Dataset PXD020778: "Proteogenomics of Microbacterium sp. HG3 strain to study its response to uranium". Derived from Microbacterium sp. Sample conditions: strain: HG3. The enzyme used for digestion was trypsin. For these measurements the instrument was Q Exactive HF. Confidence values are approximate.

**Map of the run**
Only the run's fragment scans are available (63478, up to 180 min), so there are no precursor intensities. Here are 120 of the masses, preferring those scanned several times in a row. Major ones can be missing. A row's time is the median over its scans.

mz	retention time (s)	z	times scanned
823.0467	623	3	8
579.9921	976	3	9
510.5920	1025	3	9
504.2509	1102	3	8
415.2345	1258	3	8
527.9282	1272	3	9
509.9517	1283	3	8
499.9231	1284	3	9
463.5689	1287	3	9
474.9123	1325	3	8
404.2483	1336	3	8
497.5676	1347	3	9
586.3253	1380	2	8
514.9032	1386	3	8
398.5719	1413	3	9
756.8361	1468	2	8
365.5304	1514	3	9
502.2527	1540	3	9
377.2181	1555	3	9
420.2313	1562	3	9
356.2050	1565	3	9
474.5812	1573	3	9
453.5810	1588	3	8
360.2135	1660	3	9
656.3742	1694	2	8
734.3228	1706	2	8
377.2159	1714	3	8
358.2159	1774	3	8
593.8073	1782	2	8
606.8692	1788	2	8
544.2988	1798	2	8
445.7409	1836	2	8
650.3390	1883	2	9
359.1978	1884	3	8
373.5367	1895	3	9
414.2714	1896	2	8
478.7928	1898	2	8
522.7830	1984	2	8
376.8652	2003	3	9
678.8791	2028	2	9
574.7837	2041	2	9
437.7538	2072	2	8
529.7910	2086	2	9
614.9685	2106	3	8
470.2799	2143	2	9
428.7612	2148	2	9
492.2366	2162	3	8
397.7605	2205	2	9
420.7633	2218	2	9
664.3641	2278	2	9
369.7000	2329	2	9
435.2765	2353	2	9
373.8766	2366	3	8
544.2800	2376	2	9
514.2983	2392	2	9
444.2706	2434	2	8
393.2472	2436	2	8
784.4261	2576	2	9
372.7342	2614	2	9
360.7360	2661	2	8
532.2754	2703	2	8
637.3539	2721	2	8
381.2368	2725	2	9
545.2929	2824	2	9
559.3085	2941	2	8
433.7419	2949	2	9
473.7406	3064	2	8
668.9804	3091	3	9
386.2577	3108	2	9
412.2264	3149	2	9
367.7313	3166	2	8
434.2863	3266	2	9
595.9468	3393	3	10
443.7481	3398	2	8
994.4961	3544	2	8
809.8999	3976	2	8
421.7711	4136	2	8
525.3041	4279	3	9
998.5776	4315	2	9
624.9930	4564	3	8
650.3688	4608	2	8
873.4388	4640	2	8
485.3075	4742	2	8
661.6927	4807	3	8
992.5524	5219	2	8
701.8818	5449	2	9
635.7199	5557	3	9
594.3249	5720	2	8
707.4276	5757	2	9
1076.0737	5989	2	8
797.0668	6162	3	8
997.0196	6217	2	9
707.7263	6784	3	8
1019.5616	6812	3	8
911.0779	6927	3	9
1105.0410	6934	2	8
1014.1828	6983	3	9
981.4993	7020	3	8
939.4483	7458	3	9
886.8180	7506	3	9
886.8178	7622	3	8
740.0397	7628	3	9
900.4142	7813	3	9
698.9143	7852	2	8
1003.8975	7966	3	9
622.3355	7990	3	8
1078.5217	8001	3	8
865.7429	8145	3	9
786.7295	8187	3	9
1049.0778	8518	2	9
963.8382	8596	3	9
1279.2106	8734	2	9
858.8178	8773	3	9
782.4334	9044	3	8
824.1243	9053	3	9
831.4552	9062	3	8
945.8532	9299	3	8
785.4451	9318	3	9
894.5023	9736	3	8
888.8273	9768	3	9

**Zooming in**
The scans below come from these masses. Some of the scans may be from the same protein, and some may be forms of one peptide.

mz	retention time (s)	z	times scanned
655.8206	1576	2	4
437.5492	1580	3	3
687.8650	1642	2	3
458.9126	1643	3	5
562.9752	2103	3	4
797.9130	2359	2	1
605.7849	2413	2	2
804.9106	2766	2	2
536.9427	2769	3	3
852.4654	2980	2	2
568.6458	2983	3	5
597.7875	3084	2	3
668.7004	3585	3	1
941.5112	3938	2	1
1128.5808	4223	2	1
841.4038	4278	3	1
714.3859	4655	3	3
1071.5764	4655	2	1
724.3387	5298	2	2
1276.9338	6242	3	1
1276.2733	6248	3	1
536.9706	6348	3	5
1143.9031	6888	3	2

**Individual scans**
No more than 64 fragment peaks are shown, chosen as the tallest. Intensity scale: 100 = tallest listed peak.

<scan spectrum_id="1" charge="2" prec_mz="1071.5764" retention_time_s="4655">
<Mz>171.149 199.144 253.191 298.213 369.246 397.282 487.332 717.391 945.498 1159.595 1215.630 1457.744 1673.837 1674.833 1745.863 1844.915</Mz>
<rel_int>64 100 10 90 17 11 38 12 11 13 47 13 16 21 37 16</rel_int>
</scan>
Sequence: VVVVATDELGNVDLDDLRAK at M+1
Confidence in the match: strong, 90%
Annotation:
ion	m/z
y4	487.332
y6	717.391
y8	945.498
y11	1215.630
y13	1457.744
y15	1673.837
b2	199.144
b3	298.213
b4	397.282
a2	171.149
y15 13C	1674.833

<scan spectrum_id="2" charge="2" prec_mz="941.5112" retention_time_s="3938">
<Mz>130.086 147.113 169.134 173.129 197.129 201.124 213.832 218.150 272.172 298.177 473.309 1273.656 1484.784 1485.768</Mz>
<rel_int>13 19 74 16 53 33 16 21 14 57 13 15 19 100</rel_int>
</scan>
Sequence: SLPVPDGLDGSRVDAALAK at M+1
Confidence in the match: strong, 90%
Annotation:
ion	m/z
y1	147.113
y2	218.150
y5	473.309
y15	1484.784
b2	201.124
b3	298.177
y1-NH3	130.086
a2	173.129
int(PV-CO)	169.134
int(PV)	197.129

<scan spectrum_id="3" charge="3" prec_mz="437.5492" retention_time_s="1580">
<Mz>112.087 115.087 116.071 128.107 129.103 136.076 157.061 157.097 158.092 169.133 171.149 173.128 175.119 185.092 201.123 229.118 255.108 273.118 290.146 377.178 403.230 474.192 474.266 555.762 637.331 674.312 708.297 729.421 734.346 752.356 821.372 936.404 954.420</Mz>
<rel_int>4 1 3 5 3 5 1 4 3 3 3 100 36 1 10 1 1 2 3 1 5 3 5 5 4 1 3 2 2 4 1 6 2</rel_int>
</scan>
Sequence: SLSDRDYALDR
Confidence in the match: very strong, 99%
Annotation:
ion	m/z
y1	175.119
y2	290.146
y3	403.230
y4	474.266
y5	637.331
y6	752.356
y9(2+)	555.762
b2	201.123
b6	674.312
y1-NH3	158.092
y2-NH3	273.118
y6-H2O	734.346
a2	173.128
int(LD)	229.118
int(SDRD)	474.192
imm R-NH3	112.087
imm Y	136.076

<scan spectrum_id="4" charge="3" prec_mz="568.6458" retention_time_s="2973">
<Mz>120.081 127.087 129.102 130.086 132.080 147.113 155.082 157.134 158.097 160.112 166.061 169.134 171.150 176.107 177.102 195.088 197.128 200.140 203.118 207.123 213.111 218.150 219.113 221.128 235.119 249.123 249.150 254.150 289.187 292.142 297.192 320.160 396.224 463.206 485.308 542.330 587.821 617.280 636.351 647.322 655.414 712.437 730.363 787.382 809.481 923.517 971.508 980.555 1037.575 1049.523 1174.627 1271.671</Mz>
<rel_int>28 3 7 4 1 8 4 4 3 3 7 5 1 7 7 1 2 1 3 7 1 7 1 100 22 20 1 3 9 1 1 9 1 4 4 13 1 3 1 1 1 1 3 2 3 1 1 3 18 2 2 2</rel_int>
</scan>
Sequence: TFAIPHGGGGPGIGPVAAK
Confidence in the match: very strong, 99%
Annotation:
ion	m/z
y1	147.113
y2	218.150
y3	289.187
y5	485.308
y6	542.330
y7	655.414
y8	712.437
y9	809.481
y12	980.555
y13	1037.575
y14	1174.627
y14(2+)	587.821
y15	1271.671
y15(2+)	636.351
b2	249.123
b3	320.160
b12	1049.523
y1-H2O	129.102
y1-NH3	130.086
y2-H2O	200.140
a2	221.128
int(GP-CO)	127.087
int(GP)	155.082
int(PV-CO)	169.134
int(HG)	195.088
int(PV)	197.128
int(PH-CO)	207.123
int(FA)	219.113
int(PH)	235.119
int(GPV)	254.150
int(PHG)	292.142
int(PHGGGG)	463.206
imm F	120.081

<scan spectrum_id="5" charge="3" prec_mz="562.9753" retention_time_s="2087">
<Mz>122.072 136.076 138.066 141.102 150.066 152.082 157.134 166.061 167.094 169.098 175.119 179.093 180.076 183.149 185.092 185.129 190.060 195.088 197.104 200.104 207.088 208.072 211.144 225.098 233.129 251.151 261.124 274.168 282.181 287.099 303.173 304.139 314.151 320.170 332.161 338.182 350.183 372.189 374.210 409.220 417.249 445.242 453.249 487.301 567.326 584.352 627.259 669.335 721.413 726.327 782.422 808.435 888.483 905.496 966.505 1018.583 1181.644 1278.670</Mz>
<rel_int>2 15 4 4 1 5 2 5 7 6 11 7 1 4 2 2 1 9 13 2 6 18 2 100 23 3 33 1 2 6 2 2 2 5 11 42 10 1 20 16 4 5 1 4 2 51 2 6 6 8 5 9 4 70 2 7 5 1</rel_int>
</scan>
Sequence: SHLAPYLPSHPLAQR
Confidence in the match: very strong, 99%
Annotation:
ion	m/z
y1	175.119
y2	303.173
y3	374.210
y4	487.301
y5	584.352
y6	721.413
y7	808.435
y8	905.496
y8(2+)	453.249
y9	1018.583
y10	1181.644
b2	225.098
b3	338.182
b4	409.220
b6	669.335
b7	782.422
b9	966.505
y5-NH3	567.326
b2-H2O	207.088
b3-H2O	320.170
a2	197.104
int(AP-CO)	141.102
int(LA-CO)	157.134
int(AP)	169.098
int(LP-CO)	183.149
int(PS)	185.092
int(LA)	185.129
int(AQ)	200.104
int(LP)	211.144
int(PY-CO)	233.129
int(HL)	251.151
int(PY)	261.124
int(LAP)	282.181
int(APY)	332.161
int(LAPY)	445.242
imm Y	136.076

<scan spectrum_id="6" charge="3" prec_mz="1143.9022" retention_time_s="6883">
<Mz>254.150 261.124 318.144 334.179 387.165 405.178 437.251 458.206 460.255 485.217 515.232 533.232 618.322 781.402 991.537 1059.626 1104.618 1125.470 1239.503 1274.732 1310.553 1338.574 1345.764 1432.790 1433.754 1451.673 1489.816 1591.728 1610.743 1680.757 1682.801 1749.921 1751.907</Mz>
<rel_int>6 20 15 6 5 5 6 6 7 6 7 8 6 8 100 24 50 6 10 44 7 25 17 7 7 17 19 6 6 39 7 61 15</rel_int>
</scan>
Sequence: AEHFGGYTFDGGVISAAPYGSAGILPISWAYVR
Confidence in the match: strong, 90%
Annotation:
ion	m/z
y3	437.251
y6	781.402
y8	991.537
y9	1104.618
y11	1274.732
y12	1345.764
y13	1432.790
y14	1489.816
y16	1749.921
b4	485.217
b10	1125.470
b12	1239.503
b13	1338.574
b14	1451.673
b17	1680.757
b16-H2O	1591.728
int(PY)	261.124
int(PYG)	318.144
int(AYV)	334.179
int(PYGS)	405.178
int(PYGSAG)	533.232

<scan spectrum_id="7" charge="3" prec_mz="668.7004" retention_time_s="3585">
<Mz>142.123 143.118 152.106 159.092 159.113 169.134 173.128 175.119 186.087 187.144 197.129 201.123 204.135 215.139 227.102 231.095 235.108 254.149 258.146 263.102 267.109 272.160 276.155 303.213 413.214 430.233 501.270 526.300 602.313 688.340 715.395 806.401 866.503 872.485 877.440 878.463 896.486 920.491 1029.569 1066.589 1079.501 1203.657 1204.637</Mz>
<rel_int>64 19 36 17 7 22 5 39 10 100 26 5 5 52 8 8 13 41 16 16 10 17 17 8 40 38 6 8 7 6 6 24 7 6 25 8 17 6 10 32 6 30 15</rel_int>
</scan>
Sequence: LTGLTESVHGLELQIHEK
Confidence in the match: strong, 90%
Annotation:
ion	m/z
y2	276.155
y3	413.214
y4	526.300
y7	896.486
y9	1066.589
y10	1203.657
b2	215.139
b3	272.160
y2-H2O	258.146
b2-H2O	197.129
b3-H2O	254.149
b9-H2O	920.491
a2	187.144
int(TE)	231.095
int(HE)	267.109
Another precursor seems to contribute: ANVTKPVVGYVAGFTAPEGK (3+, m/z 669.03): b2 186.087, y2 204.135, y4 430.233, y5 501.270, y6 602.313, y8 806.401, y9 877.440, b10 1029.569

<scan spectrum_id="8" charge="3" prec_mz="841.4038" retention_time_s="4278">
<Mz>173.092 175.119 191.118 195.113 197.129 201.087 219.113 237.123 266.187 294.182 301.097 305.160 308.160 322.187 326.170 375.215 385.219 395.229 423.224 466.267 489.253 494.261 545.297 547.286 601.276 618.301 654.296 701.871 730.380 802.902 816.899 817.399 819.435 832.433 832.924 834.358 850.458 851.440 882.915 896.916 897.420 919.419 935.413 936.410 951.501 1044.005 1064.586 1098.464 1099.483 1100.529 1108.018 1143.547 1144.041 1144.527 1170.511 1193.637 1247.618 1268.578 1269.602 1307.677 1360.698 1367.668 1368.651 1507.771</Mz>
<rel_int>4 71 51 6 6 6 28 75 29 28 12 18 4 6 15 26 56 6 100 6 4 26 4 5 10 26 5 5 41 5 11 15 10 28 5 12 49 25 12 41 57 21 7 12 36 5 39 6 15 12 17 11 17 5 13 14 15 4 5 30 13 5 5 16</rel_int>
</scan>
Sequence: RIDQAYGDRNLVC[Carbamidomethyl]AC[Carbamidomethyl]PPVEAFA
Confidence in the match: strong, 90%
Annotation:
ion	m/z
y2	237.123
y3	308.160
y7	730.380
b3	385.219
b8	919.419
b14(2+)	816.899
b15(2+)	896.916
b19(2+)	1108.018
b20(2+)	1143.547
int(PPV)	294.182
int(PVE)	326.170
int(PPVE)	423.224
int(PPVEA)	494.261
b14(2+) 13C	817.399
b15(2+) 13C	897.420
b20(2+) 13C	1144.041
Another precursor seems to contribute: AFRNEITPGNFIFR (2+, m/z 841.45): y1 175.119, b2 219.113, y2 322.187, b3 375.215, b4 489.253, b5 618.301, b7 832.433, y7 850.458, y8 951.501, y9 1064.586, y10 1193.637, b11 1247.618, y11 1307.677, b12 1360.698, b13 1507.771

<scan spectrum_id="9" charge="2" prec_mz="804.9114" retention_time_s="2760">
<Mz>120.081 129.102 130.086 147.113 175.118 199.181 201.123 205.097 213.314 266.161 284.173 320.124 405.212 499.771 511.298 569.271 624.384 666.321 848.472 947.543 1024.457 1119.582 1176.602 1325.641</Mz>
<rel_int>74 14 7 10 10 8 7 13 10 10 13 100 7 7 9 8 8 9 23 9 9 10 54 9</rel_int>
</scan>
Sequence: FGDLGGDVSHLNLHK
Confidence in the match: very strong, 99%
Annotation:
ion	m/z
y1	147.113
y2	284.173
y4	511.298
y5	624.384
y7	848.472
y8	947.543
y10	1119.582
y11	1176.602
b2	205.097
b3	320.124
b13	1325.641
y1-H2O	129.102
y1-NH3	130.086
y2-H2O	266.161
imm F	120.081

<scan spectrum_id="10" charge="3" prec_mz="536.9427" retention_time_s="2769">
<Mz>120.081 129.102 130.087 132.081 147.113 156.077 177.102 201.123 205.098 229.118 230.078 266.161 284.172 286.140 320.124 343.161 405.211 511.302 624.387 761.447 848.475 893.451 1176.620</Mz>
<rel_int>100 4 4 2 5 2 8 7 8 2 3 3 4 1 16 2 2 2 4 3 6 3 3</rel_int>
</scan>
The same neutral mass as scan 9, at another charge and at about the same time. Shared peaks include that scan's b2, b3, y1, y2, y4, y5, y7 and y11.
Sequence: FGDLGGDVSHLNLHK
Confidence in the match: very strong, 99%
Annotation:
ion	m/z
y1	147.113
y2	284.172
y4	511.302
y5	624.387
y6	761.447
y7	848.475
y11	1176.620
b2	205.098
b3	320.124
y1-H2O	129.102
y1-NH3	130.087
y2-H2O	266.161
a2	177.102
int(DL-CO)	201.123
int(DL)	229.118
int(GGD)	230.078
int(GDL)	286.140
int(GDLG)	343.161
imm F	120.081

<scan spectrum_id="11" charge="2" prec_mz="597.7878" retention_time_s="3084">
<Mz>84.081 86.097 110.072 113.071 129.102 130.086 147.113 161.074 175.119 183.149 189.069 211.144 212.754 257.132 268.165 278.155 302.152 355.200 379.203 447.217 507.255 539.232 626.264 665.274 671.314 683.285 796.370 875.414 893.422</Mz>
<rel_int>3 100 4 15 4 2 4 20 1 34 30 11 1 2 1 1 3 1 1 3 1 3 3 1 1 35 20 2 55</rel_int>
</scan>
Sequence: GMIPLGSC[Carbamidomethyl]TMK
Confidence in the match: very strong, 99%
Annotation:
ion	m/z
y1	147.113
y2	278.155
y3	379.203
y4	539.232
y5	626.264
y6	683.285
y7	796.370
y8	893.422
y8(2+)	447.217
b2	189.069
b3	302.152
y1-H2O	129.102
y1-NH3	130.086
y6-H2O	665.274
y8-H2O	875.414
a2	161.074
int(IP-CO)	183.149
int(IP)	211.144
int(PLG)	268.165
int(PLGS)	355.200
imm K-NH3	84.081
imm L/I	86.097

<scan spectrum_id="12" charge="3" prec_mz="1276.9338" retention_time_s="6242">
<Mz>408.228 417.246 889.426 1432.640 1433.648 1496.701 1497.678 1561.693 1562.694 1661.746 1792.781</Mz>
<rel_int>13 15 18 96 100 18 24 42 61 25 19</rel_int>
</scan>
Sequence: LIDYGFHAPTM[Oxidation]SFPVAGTLMVEPTESEDLDEIER at M+3
Confidence in the match: weak, 55%
Annotation:
ion	m/z
y3	417.246
y7	889.426
y12	1432.640
y13	1561.693
b13	1496.701
y12 13C	1433.648
y13 13C	1562.694

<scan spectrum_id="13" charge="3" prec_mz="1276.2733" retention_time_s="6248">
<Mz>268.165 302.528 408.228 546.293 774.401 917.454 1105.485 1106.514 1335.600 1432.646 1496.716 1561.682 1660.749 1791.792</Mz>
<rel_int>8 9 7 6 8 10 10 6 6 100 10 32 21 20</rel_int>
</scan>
Sequence: LIDYGFHAPTM[Oxidation]SFPVAGTLMVEPTESEDLDEIER at M+1
Confidence in the match: strong, 85%
Annotation:
ion	m/z
y4	546.293
y6	774.401
y9	1105.485
y11	1335.600
y12	1432.646
y13	1561.682
y14	1660.749
y15	1791.792
b8	917.454
b13	1496.716
int(PVA)	268.165

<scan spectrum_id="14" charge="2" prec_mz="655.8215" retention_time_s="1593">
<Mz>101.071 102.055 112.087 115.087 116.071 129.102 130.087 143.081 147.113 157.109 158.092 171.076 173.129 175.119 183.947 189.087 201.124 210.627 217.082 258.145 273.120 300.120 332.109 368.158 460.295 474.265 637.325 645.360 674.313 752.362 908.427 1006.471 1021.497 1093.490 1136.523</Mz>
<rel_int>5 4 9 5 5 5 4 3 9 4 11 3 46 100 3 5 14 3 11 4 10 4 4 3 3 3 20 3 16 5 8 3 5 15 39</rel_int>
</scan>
The same neutral mass as scan 3, in a different charge state and at about the same time. Shared peaks include that scan's b2, b6, y1, y4, y5 and y6.
Sequence: SLSDRDYALDR
Confidence in the match: very strong, 99%
Annotation:
ion	m/z
y1	175.119
y4	474.265
y5	637.325
y6	752.362
b2	201.124
b6	674.313
b8	908.427
b9	1021.497
b10	1136.523
y1-H2O	157.109
y1-NH3	158.092
y2-NH3	273.120
y8-NH3	1006.471
y9-NH3	1093.490
a2	173.129
imm R-NH3	112.087

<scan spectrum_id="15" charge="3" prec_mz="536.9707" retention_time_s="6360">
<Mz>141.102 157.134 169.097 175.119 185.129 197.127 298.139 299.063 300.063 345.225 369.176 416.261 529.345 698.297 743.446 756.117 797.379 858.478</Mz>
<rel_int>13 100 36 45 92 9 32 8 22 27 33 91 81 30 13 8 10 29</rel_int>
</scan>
Sequence: AIVPAEAVDDVIAAVR
Confidence in the match: strong, 90%
Annotation:
ion	m/z
y1	175.119
y3	345.225
y4	416.261
y5	529.345
y7	743.446
y8	858.478
b2	185.129
a2	157.134
int(PA-CO)	141.102
int(PA)	169.097
int(VP)	197.127
int(PAE)	298.139
int(PAEA)	369.176

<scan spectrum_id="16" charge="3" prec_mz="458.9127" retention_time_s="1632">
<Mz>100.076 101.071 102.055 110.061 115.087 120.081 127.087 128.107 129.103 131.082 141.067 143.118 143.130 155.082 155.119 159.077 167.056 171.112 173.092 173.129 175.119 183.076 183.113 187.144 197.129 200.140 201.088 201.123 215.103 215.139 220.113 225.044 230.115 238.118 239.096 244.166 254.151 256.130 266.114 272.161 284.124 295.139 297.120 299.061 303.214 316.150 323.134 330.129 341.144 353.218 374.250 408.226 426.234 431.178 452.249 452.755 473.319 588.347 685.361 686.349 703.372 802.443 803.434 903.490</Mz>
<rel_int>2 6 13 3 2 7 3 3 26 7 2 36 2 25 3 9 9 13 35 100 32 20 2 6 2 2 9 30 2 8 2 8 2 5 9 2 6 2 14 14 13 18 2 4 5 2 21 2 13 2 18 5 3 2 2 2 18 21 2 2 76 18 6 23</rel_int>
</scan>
Sequence: EATGITVDDVAKR
Confidence in the match: very strong, 99%
Annotation:
ion	m/z
y1	175.119
y2	303.214
y3	374.250
y4	473.319
y5	588.347
y6	703.372
y7	802.443
y8	903.490
y8(2+)	452.249
b2	201.088
y6-H2O	685.361
y6-NH3	686.349
b2-H2O	183.076
b3-H2O	284.124
b4-H2O	341.144
a1	102.055
a2	173.092
int(TG-CO)	131.082
int(TG-H2O)	141.067
int(GI-CO)	143.118
int(TG)	159.077
int(GI)	171.112
int(TV-CO)	173.129
int(TV-H2O)	183.113
int(IT-CO)	187.144
int(IT-H2O)	197.129
int(AK)	200.140
int(TV)	201.123
int(VD)	215.103
int(IT)	215.139
int(ATG)	230.115
int(TGI-H2O)	254.151
int(TGI)	272.161
int(TVD)	316.150
int(VDD)	330.129
int(TVDD)	431.178
y8(2+) 13C	452.755

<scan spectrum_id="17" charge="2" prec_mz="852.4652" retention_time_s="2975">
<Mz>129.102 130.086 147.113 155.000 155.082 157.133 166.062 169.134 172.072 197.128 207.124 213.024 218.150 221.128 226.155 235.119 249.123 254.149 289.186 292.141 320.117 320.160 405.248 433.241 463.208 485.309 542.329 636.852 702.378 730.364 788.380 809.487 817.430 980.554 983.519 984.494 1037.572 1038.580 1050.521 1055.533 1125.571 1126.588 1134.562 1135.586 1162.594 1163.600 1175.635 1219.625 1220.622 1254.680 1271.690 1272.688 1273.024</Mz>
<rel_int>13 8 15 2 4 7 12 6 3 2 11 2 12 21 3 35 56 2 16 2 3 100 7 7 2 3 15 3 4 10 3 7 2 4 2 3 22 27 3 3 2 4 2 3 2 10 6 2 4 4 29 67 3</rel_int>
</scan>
Same neutral mass as scan 4, in a different charge state and at about the same time. Shared peaks include that scan's y2, y3, y5, y6, y9, y12, y13 and y15.
Sequence: TFAIPHGGGGPGIGPVAAK
Confidence in the match: very strong, 99%
Annotation:
ion	m/z
y1	147.113
y2	218.150
y3	289.186
y5	485.309
y6	542.329
y9	809.487
y9(2+)	405.248
y12	980.554
y13	1037.572
y15	1271.690
b2	249.123
b3	320.160
b4	433.241
b13	1162.594
b14	1219.625
y1-H2O	129.102
y1-NH3	130.086
a2	221.128
int(GP)	155.082
int(PV-CO)	169.134
int(GGG)	172.072
int(PV)	197.128
int(PH-CO)	207.124
int(PH)	235.119
int(GPV)	254.149
int(PHG)	292.141
int(PHGGGG)	463.208
y13 13C	1038.580

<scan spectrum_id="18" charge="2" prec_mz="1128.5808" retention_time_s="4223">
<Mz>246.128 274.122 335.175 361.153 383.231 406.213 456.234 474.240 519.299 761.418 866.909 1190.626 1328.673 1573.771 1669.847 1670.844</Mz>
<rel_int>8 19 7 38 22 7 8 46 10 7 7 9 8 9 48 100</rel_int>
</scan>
Sequence: TVC[Carbamidomethyl]LIPSSAHGTNAASAVLAGMK
Confidence in the match: strong, 90%
Annotation:
ion	m/z
y3	335.175
y4	406.213
y5	519.299
y13	1190.626
y18	1669.847
b3	361.153
b4	474.240
b4-H2O	456.234
int(C[Carbamidomethyl]L-CO)	246.128
int(C[Carbamidomethyl]L)	274.122

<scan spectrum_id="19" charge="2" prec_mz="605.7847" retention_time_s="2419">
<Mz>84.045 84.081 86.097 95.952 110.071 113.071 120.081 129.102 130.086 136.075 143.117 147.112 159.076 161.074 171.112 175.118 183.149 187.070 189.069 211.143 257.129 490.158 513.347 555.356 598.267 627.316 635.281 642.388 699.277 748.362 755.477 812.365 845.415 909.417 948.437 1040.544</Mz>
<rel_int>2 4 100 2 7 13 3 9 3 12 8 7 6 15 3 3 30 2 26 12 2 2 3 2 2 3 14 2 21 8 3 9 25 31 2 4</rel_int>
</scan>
Compared with scan 11, this peptide measures about 15.99 Da heavier. Shared peaks include scan 11's b2 and y1. Moved by the same mass: that scan's y6 to 699.277, y7 to 812.365, y8 to 909.417.
Sequence: GMIPLGSC[Carbamidomethyl]TM[Oxidation]K
Confidence in the match: very strong, 99%
Annotation:
ion	m/z
y1	147.112
y6	699.277
y7	812.365
y8	909.417
b2	189.069
y1-H2O	129.102
y1-NH3	130.086
y6-CH4SO	635.281
y7-CH4SO	748.362
y8-CH4SO	845.415
a2	161.074
int(LG-CO)	143.117
int(LG)	171.112
int(IP-CO)	183.149
int(IP)	211.143
imm K-NH3	84.081
imm L/I	86.097

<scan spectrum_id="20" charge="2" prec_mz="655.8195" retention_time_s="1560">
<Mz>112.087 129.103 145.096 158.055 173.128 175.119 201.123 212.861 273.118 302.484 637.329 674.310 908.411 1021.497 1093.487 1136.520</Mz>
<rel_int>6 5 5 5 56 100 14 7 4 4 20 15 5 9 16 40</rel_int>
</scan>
Same neutral mass as scan 3, in a different charge state and at about the same time. Shared peaks include that scan's b2, b6, y1 and y5.
Sequence: SLSDRDYALDR
Confidence in the match: very strong, 99%
Annotation:
ion	m/z
y1	175.119
y5	637.329
b2	201.123
b6	674.310
b8	908.411
b9	1021.497
b10	1136.520
y2-NH3	273.118
y9-NH3	1093.487
a2	173.128
imm R-NH3	112.087

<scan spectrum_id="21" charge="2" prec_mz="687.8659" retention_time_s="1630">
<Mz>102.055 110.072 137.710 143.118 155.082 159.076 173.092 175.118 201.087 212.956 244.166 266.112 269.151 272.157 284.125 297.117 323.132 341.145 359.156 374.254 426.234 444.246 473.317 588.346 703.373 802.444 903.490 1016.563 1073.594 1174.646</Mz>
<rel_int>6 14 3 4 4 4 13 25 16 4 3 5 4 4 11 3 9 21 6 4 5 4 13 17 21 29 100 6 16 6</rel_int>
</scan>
Same neutral mass as scan 16, in a different charge state and at about the same time. Shared peaks include that scan's b2, y1, y3, y4, y5, y6, y7 and y8.
Sequence: EATGITVDDVAKR
Confidence in the match: very strong, 99%
Annotation:
ion	m/z
y1	175.118
y3	374.254
y4	473.317
y5	588.346
y6	703.373
y7	802.444
y8	903.490
y9	1016.563
y10	1073.594
y11	1174.646
b2	201.087
b4	359.156
b3-H2O	284.125
b4-H2O	341.145
a1	102.055
a2	173.092
int(TG)	159.076

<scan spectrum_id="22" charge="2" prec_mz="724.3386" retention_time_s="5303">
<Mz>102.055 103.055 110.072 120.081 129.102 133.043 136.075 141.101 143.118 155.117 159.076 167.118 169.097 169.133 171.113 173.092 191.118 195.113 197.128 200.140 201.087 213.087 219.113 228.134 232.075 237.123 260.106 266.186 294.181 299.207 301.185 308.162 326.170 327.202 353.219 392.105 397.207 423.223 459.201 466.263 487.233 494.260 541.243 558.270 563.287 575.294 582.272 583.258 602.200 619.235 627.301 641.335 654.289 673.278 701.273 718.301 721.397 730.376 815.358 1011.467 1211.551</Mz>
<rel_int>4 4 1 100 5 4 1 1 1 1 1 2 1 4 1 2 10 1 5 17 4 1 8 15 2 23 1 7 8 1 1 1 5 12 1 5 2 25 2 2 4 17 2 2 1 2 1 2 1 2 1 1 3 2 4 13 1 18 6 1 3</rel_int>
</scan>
Relative to scan 8, this peptide measures about 1074.53 Da lighter. The peaks in common include scan 8's y2, y3 and y7.
Sequence: NLVC[Carbamidomethyl]AC[Carbamidomethyl]PPVEAFA
Confidence in the match: very strong, 99%
Annotation:
ion	m/z
y2	237.123
y3	308.162
y7	730.376
b2	228.134
b3	327.202
b4	487.233
b5	558.270
b6	718.301
b7	815.358
b9	1011.467
b11	1211.551
y2-H2O	219.113
b5-NH3	541.243
b6-NH3	701.273
a2	200.140
a3	299.207
int(PP-CO)	167.118
int(PV-CO)	169.133
int(EA-CO)	173.092
int(PP)	195.113
int(PV)	197.128
int(EA)	201.087
int(C[Carbamidomethyl]A)	232.075
int(VC[Carbamidomethyl])	260.106
int(PPV)	294.181
int(PVE)	326.170
int(C[Carbamidomethyl]AC[Carbamidomethyl])	392.105
int(PVEA)	397.207
int(PPVE)	423.223
int(PPVEA)	494.260
imm E	102.055
imm F	120.081
imm C(cam)	133.043

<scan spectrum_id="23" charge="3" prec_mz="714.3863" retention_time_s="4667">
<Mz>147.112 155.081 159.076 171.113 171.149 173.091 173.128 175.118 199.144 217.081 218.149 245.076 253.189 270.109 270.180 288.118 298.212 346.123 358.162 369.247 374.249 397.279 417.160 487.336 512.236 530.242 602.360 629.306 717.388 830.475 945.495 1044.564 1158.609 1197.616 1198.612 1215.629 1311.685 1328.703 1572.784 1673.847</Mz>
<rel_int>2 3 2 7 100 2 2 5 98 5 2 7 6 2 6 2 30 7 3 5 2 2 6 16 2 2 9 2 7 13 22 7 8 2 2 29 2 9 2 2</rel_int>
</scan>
Sequence: VVVVATDELGNVDLDDLRAK
Confidence in the match: very strong, 99%
Annotation:
ion	m/z
y1	147.112
y2	218.149
y3	374.249
y4	487.336
y5	602.360
y6	717.388
y7	830.475
y8	945.495
y9	1044.564
y10	1158.609
y11	1215.629
y12	1328.703
y14	1572.784
y15	1673.847
b2	199.144
b3	298.212
b4	397.279
b13	1311.685
y11-H2O	1197.616
y11-NH3	1198.612
a2	171.149
int(AT-H2O)	155.081
int(VA)	171.113
int(AT)	173.091
int(TD)	217.081
int(DE)	245.076
int(ATD-H2O)	270.109
int(VVA)	270.180
int(ATD)	288.118
int(TDE)	346.123
int(DEL)	358.162
int(VVVA)	369.247
int(ATDE)	417.160

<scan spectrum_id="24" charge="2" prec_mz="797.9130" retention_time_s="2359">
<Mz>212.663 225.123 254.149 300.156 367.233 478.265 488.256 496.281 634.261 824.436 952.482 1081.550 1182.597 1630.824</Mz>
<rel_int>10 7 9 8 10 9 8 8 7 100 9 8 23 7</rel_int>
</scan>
Sequence: ELGLTEQPPAAGGAQR
Confidence in the match: strong, 90%
Annotation:
ion	m/z
y5	488.256
y9	824.436
y10	952.482
y11	1081.550
y12	1182.597
b3	300.156
b2-H2O	225.123
b5-H2O	496.281

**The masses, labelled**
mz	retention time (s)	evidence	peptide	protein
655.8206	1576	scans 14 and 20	SLSDRDYALDR	gcvP
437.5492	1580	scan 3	SLSDRDYALDR	gcvP
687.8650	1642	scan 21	EATGITVDDVAKR	gcvP
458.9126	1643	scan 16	EATGITVDDVAKR	gcvP
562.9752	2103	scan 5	SHLAPYLPSHPLAQR	gcvP
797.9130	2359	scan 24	ELGLTEQPPAAGGAQR	-
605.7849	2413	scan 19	GMIPLGSC[Carbamidomethyl]TM[Oxidation]K	gcvP
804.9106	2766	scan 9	FGDLGGDVSHLNLHK	gcvP
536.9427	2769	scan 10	FGDLGGDVSHLNLHK	gcvP
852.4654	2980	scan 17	TFAIPHGGGGPGIGPVAAK	gcvP
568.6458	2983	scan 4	TFAIPHGGGGPGIGPVAAK	gcvP
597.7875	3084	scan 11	GMIPLGSC[Carbamidomethyl]TMK	gcvP
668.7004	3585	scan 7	LTGLTESVHGLELQIHEK	-
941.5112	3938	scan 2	SLPVPDGLDGSRVDAALAK at M+1	-
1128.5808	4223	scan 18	TVC[Carbamidomethyl]LIPSSAHGTNAASAVLAGMK	gcvP
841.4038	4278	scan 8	RIDQAYGDRNLVC[Carbamidomethyl]AC[Carbamidomethyl]PPVEAFA	gcvP
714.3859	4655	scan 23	VVVVATDELGNVDLDDLRAK	gcvP
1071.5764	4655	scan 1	VVVVATDELGNVDLDDLRAK at M+1	gcvP
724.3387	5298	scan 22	NLVC[Carbamidomethyl]AC[Carbamidomethyl]PPVEAFA	gcvP
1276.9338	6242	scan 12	LIDYGFHAPTM[Oxidation]SFPVAGTLMVEPTESEDLDEIER at M+3 (uncertain)	gcvP, if the peptide is right
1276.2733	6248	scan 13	LIDYGFHAPTM[Oxidation]SFPVAGTLMVEPTESEDLDEIER at M+1	gcvP
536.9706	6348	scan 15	AIVPAEAVDDVIAAVR	-
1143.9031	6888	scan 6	AEHFGGYTFDGGVISAAPYGSAGILPISWAYVR	gcvP

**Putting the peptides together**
- Scans 1, 3, 4, 5, 6, 8, 9, 10, 11, 13, 14, 16, 17, 18, 19, 20, 21, 22 and 23: 12 peptides of Glycine dehydrogenase (decarboxylating) (gcvP, A0A4Y4BAK5, Microbacterium maritypicum). These scans cover residues 497-518, 599-641, 697-778, 831-877 and 946-967 of its 967 residues. Scan 12 may belong here too.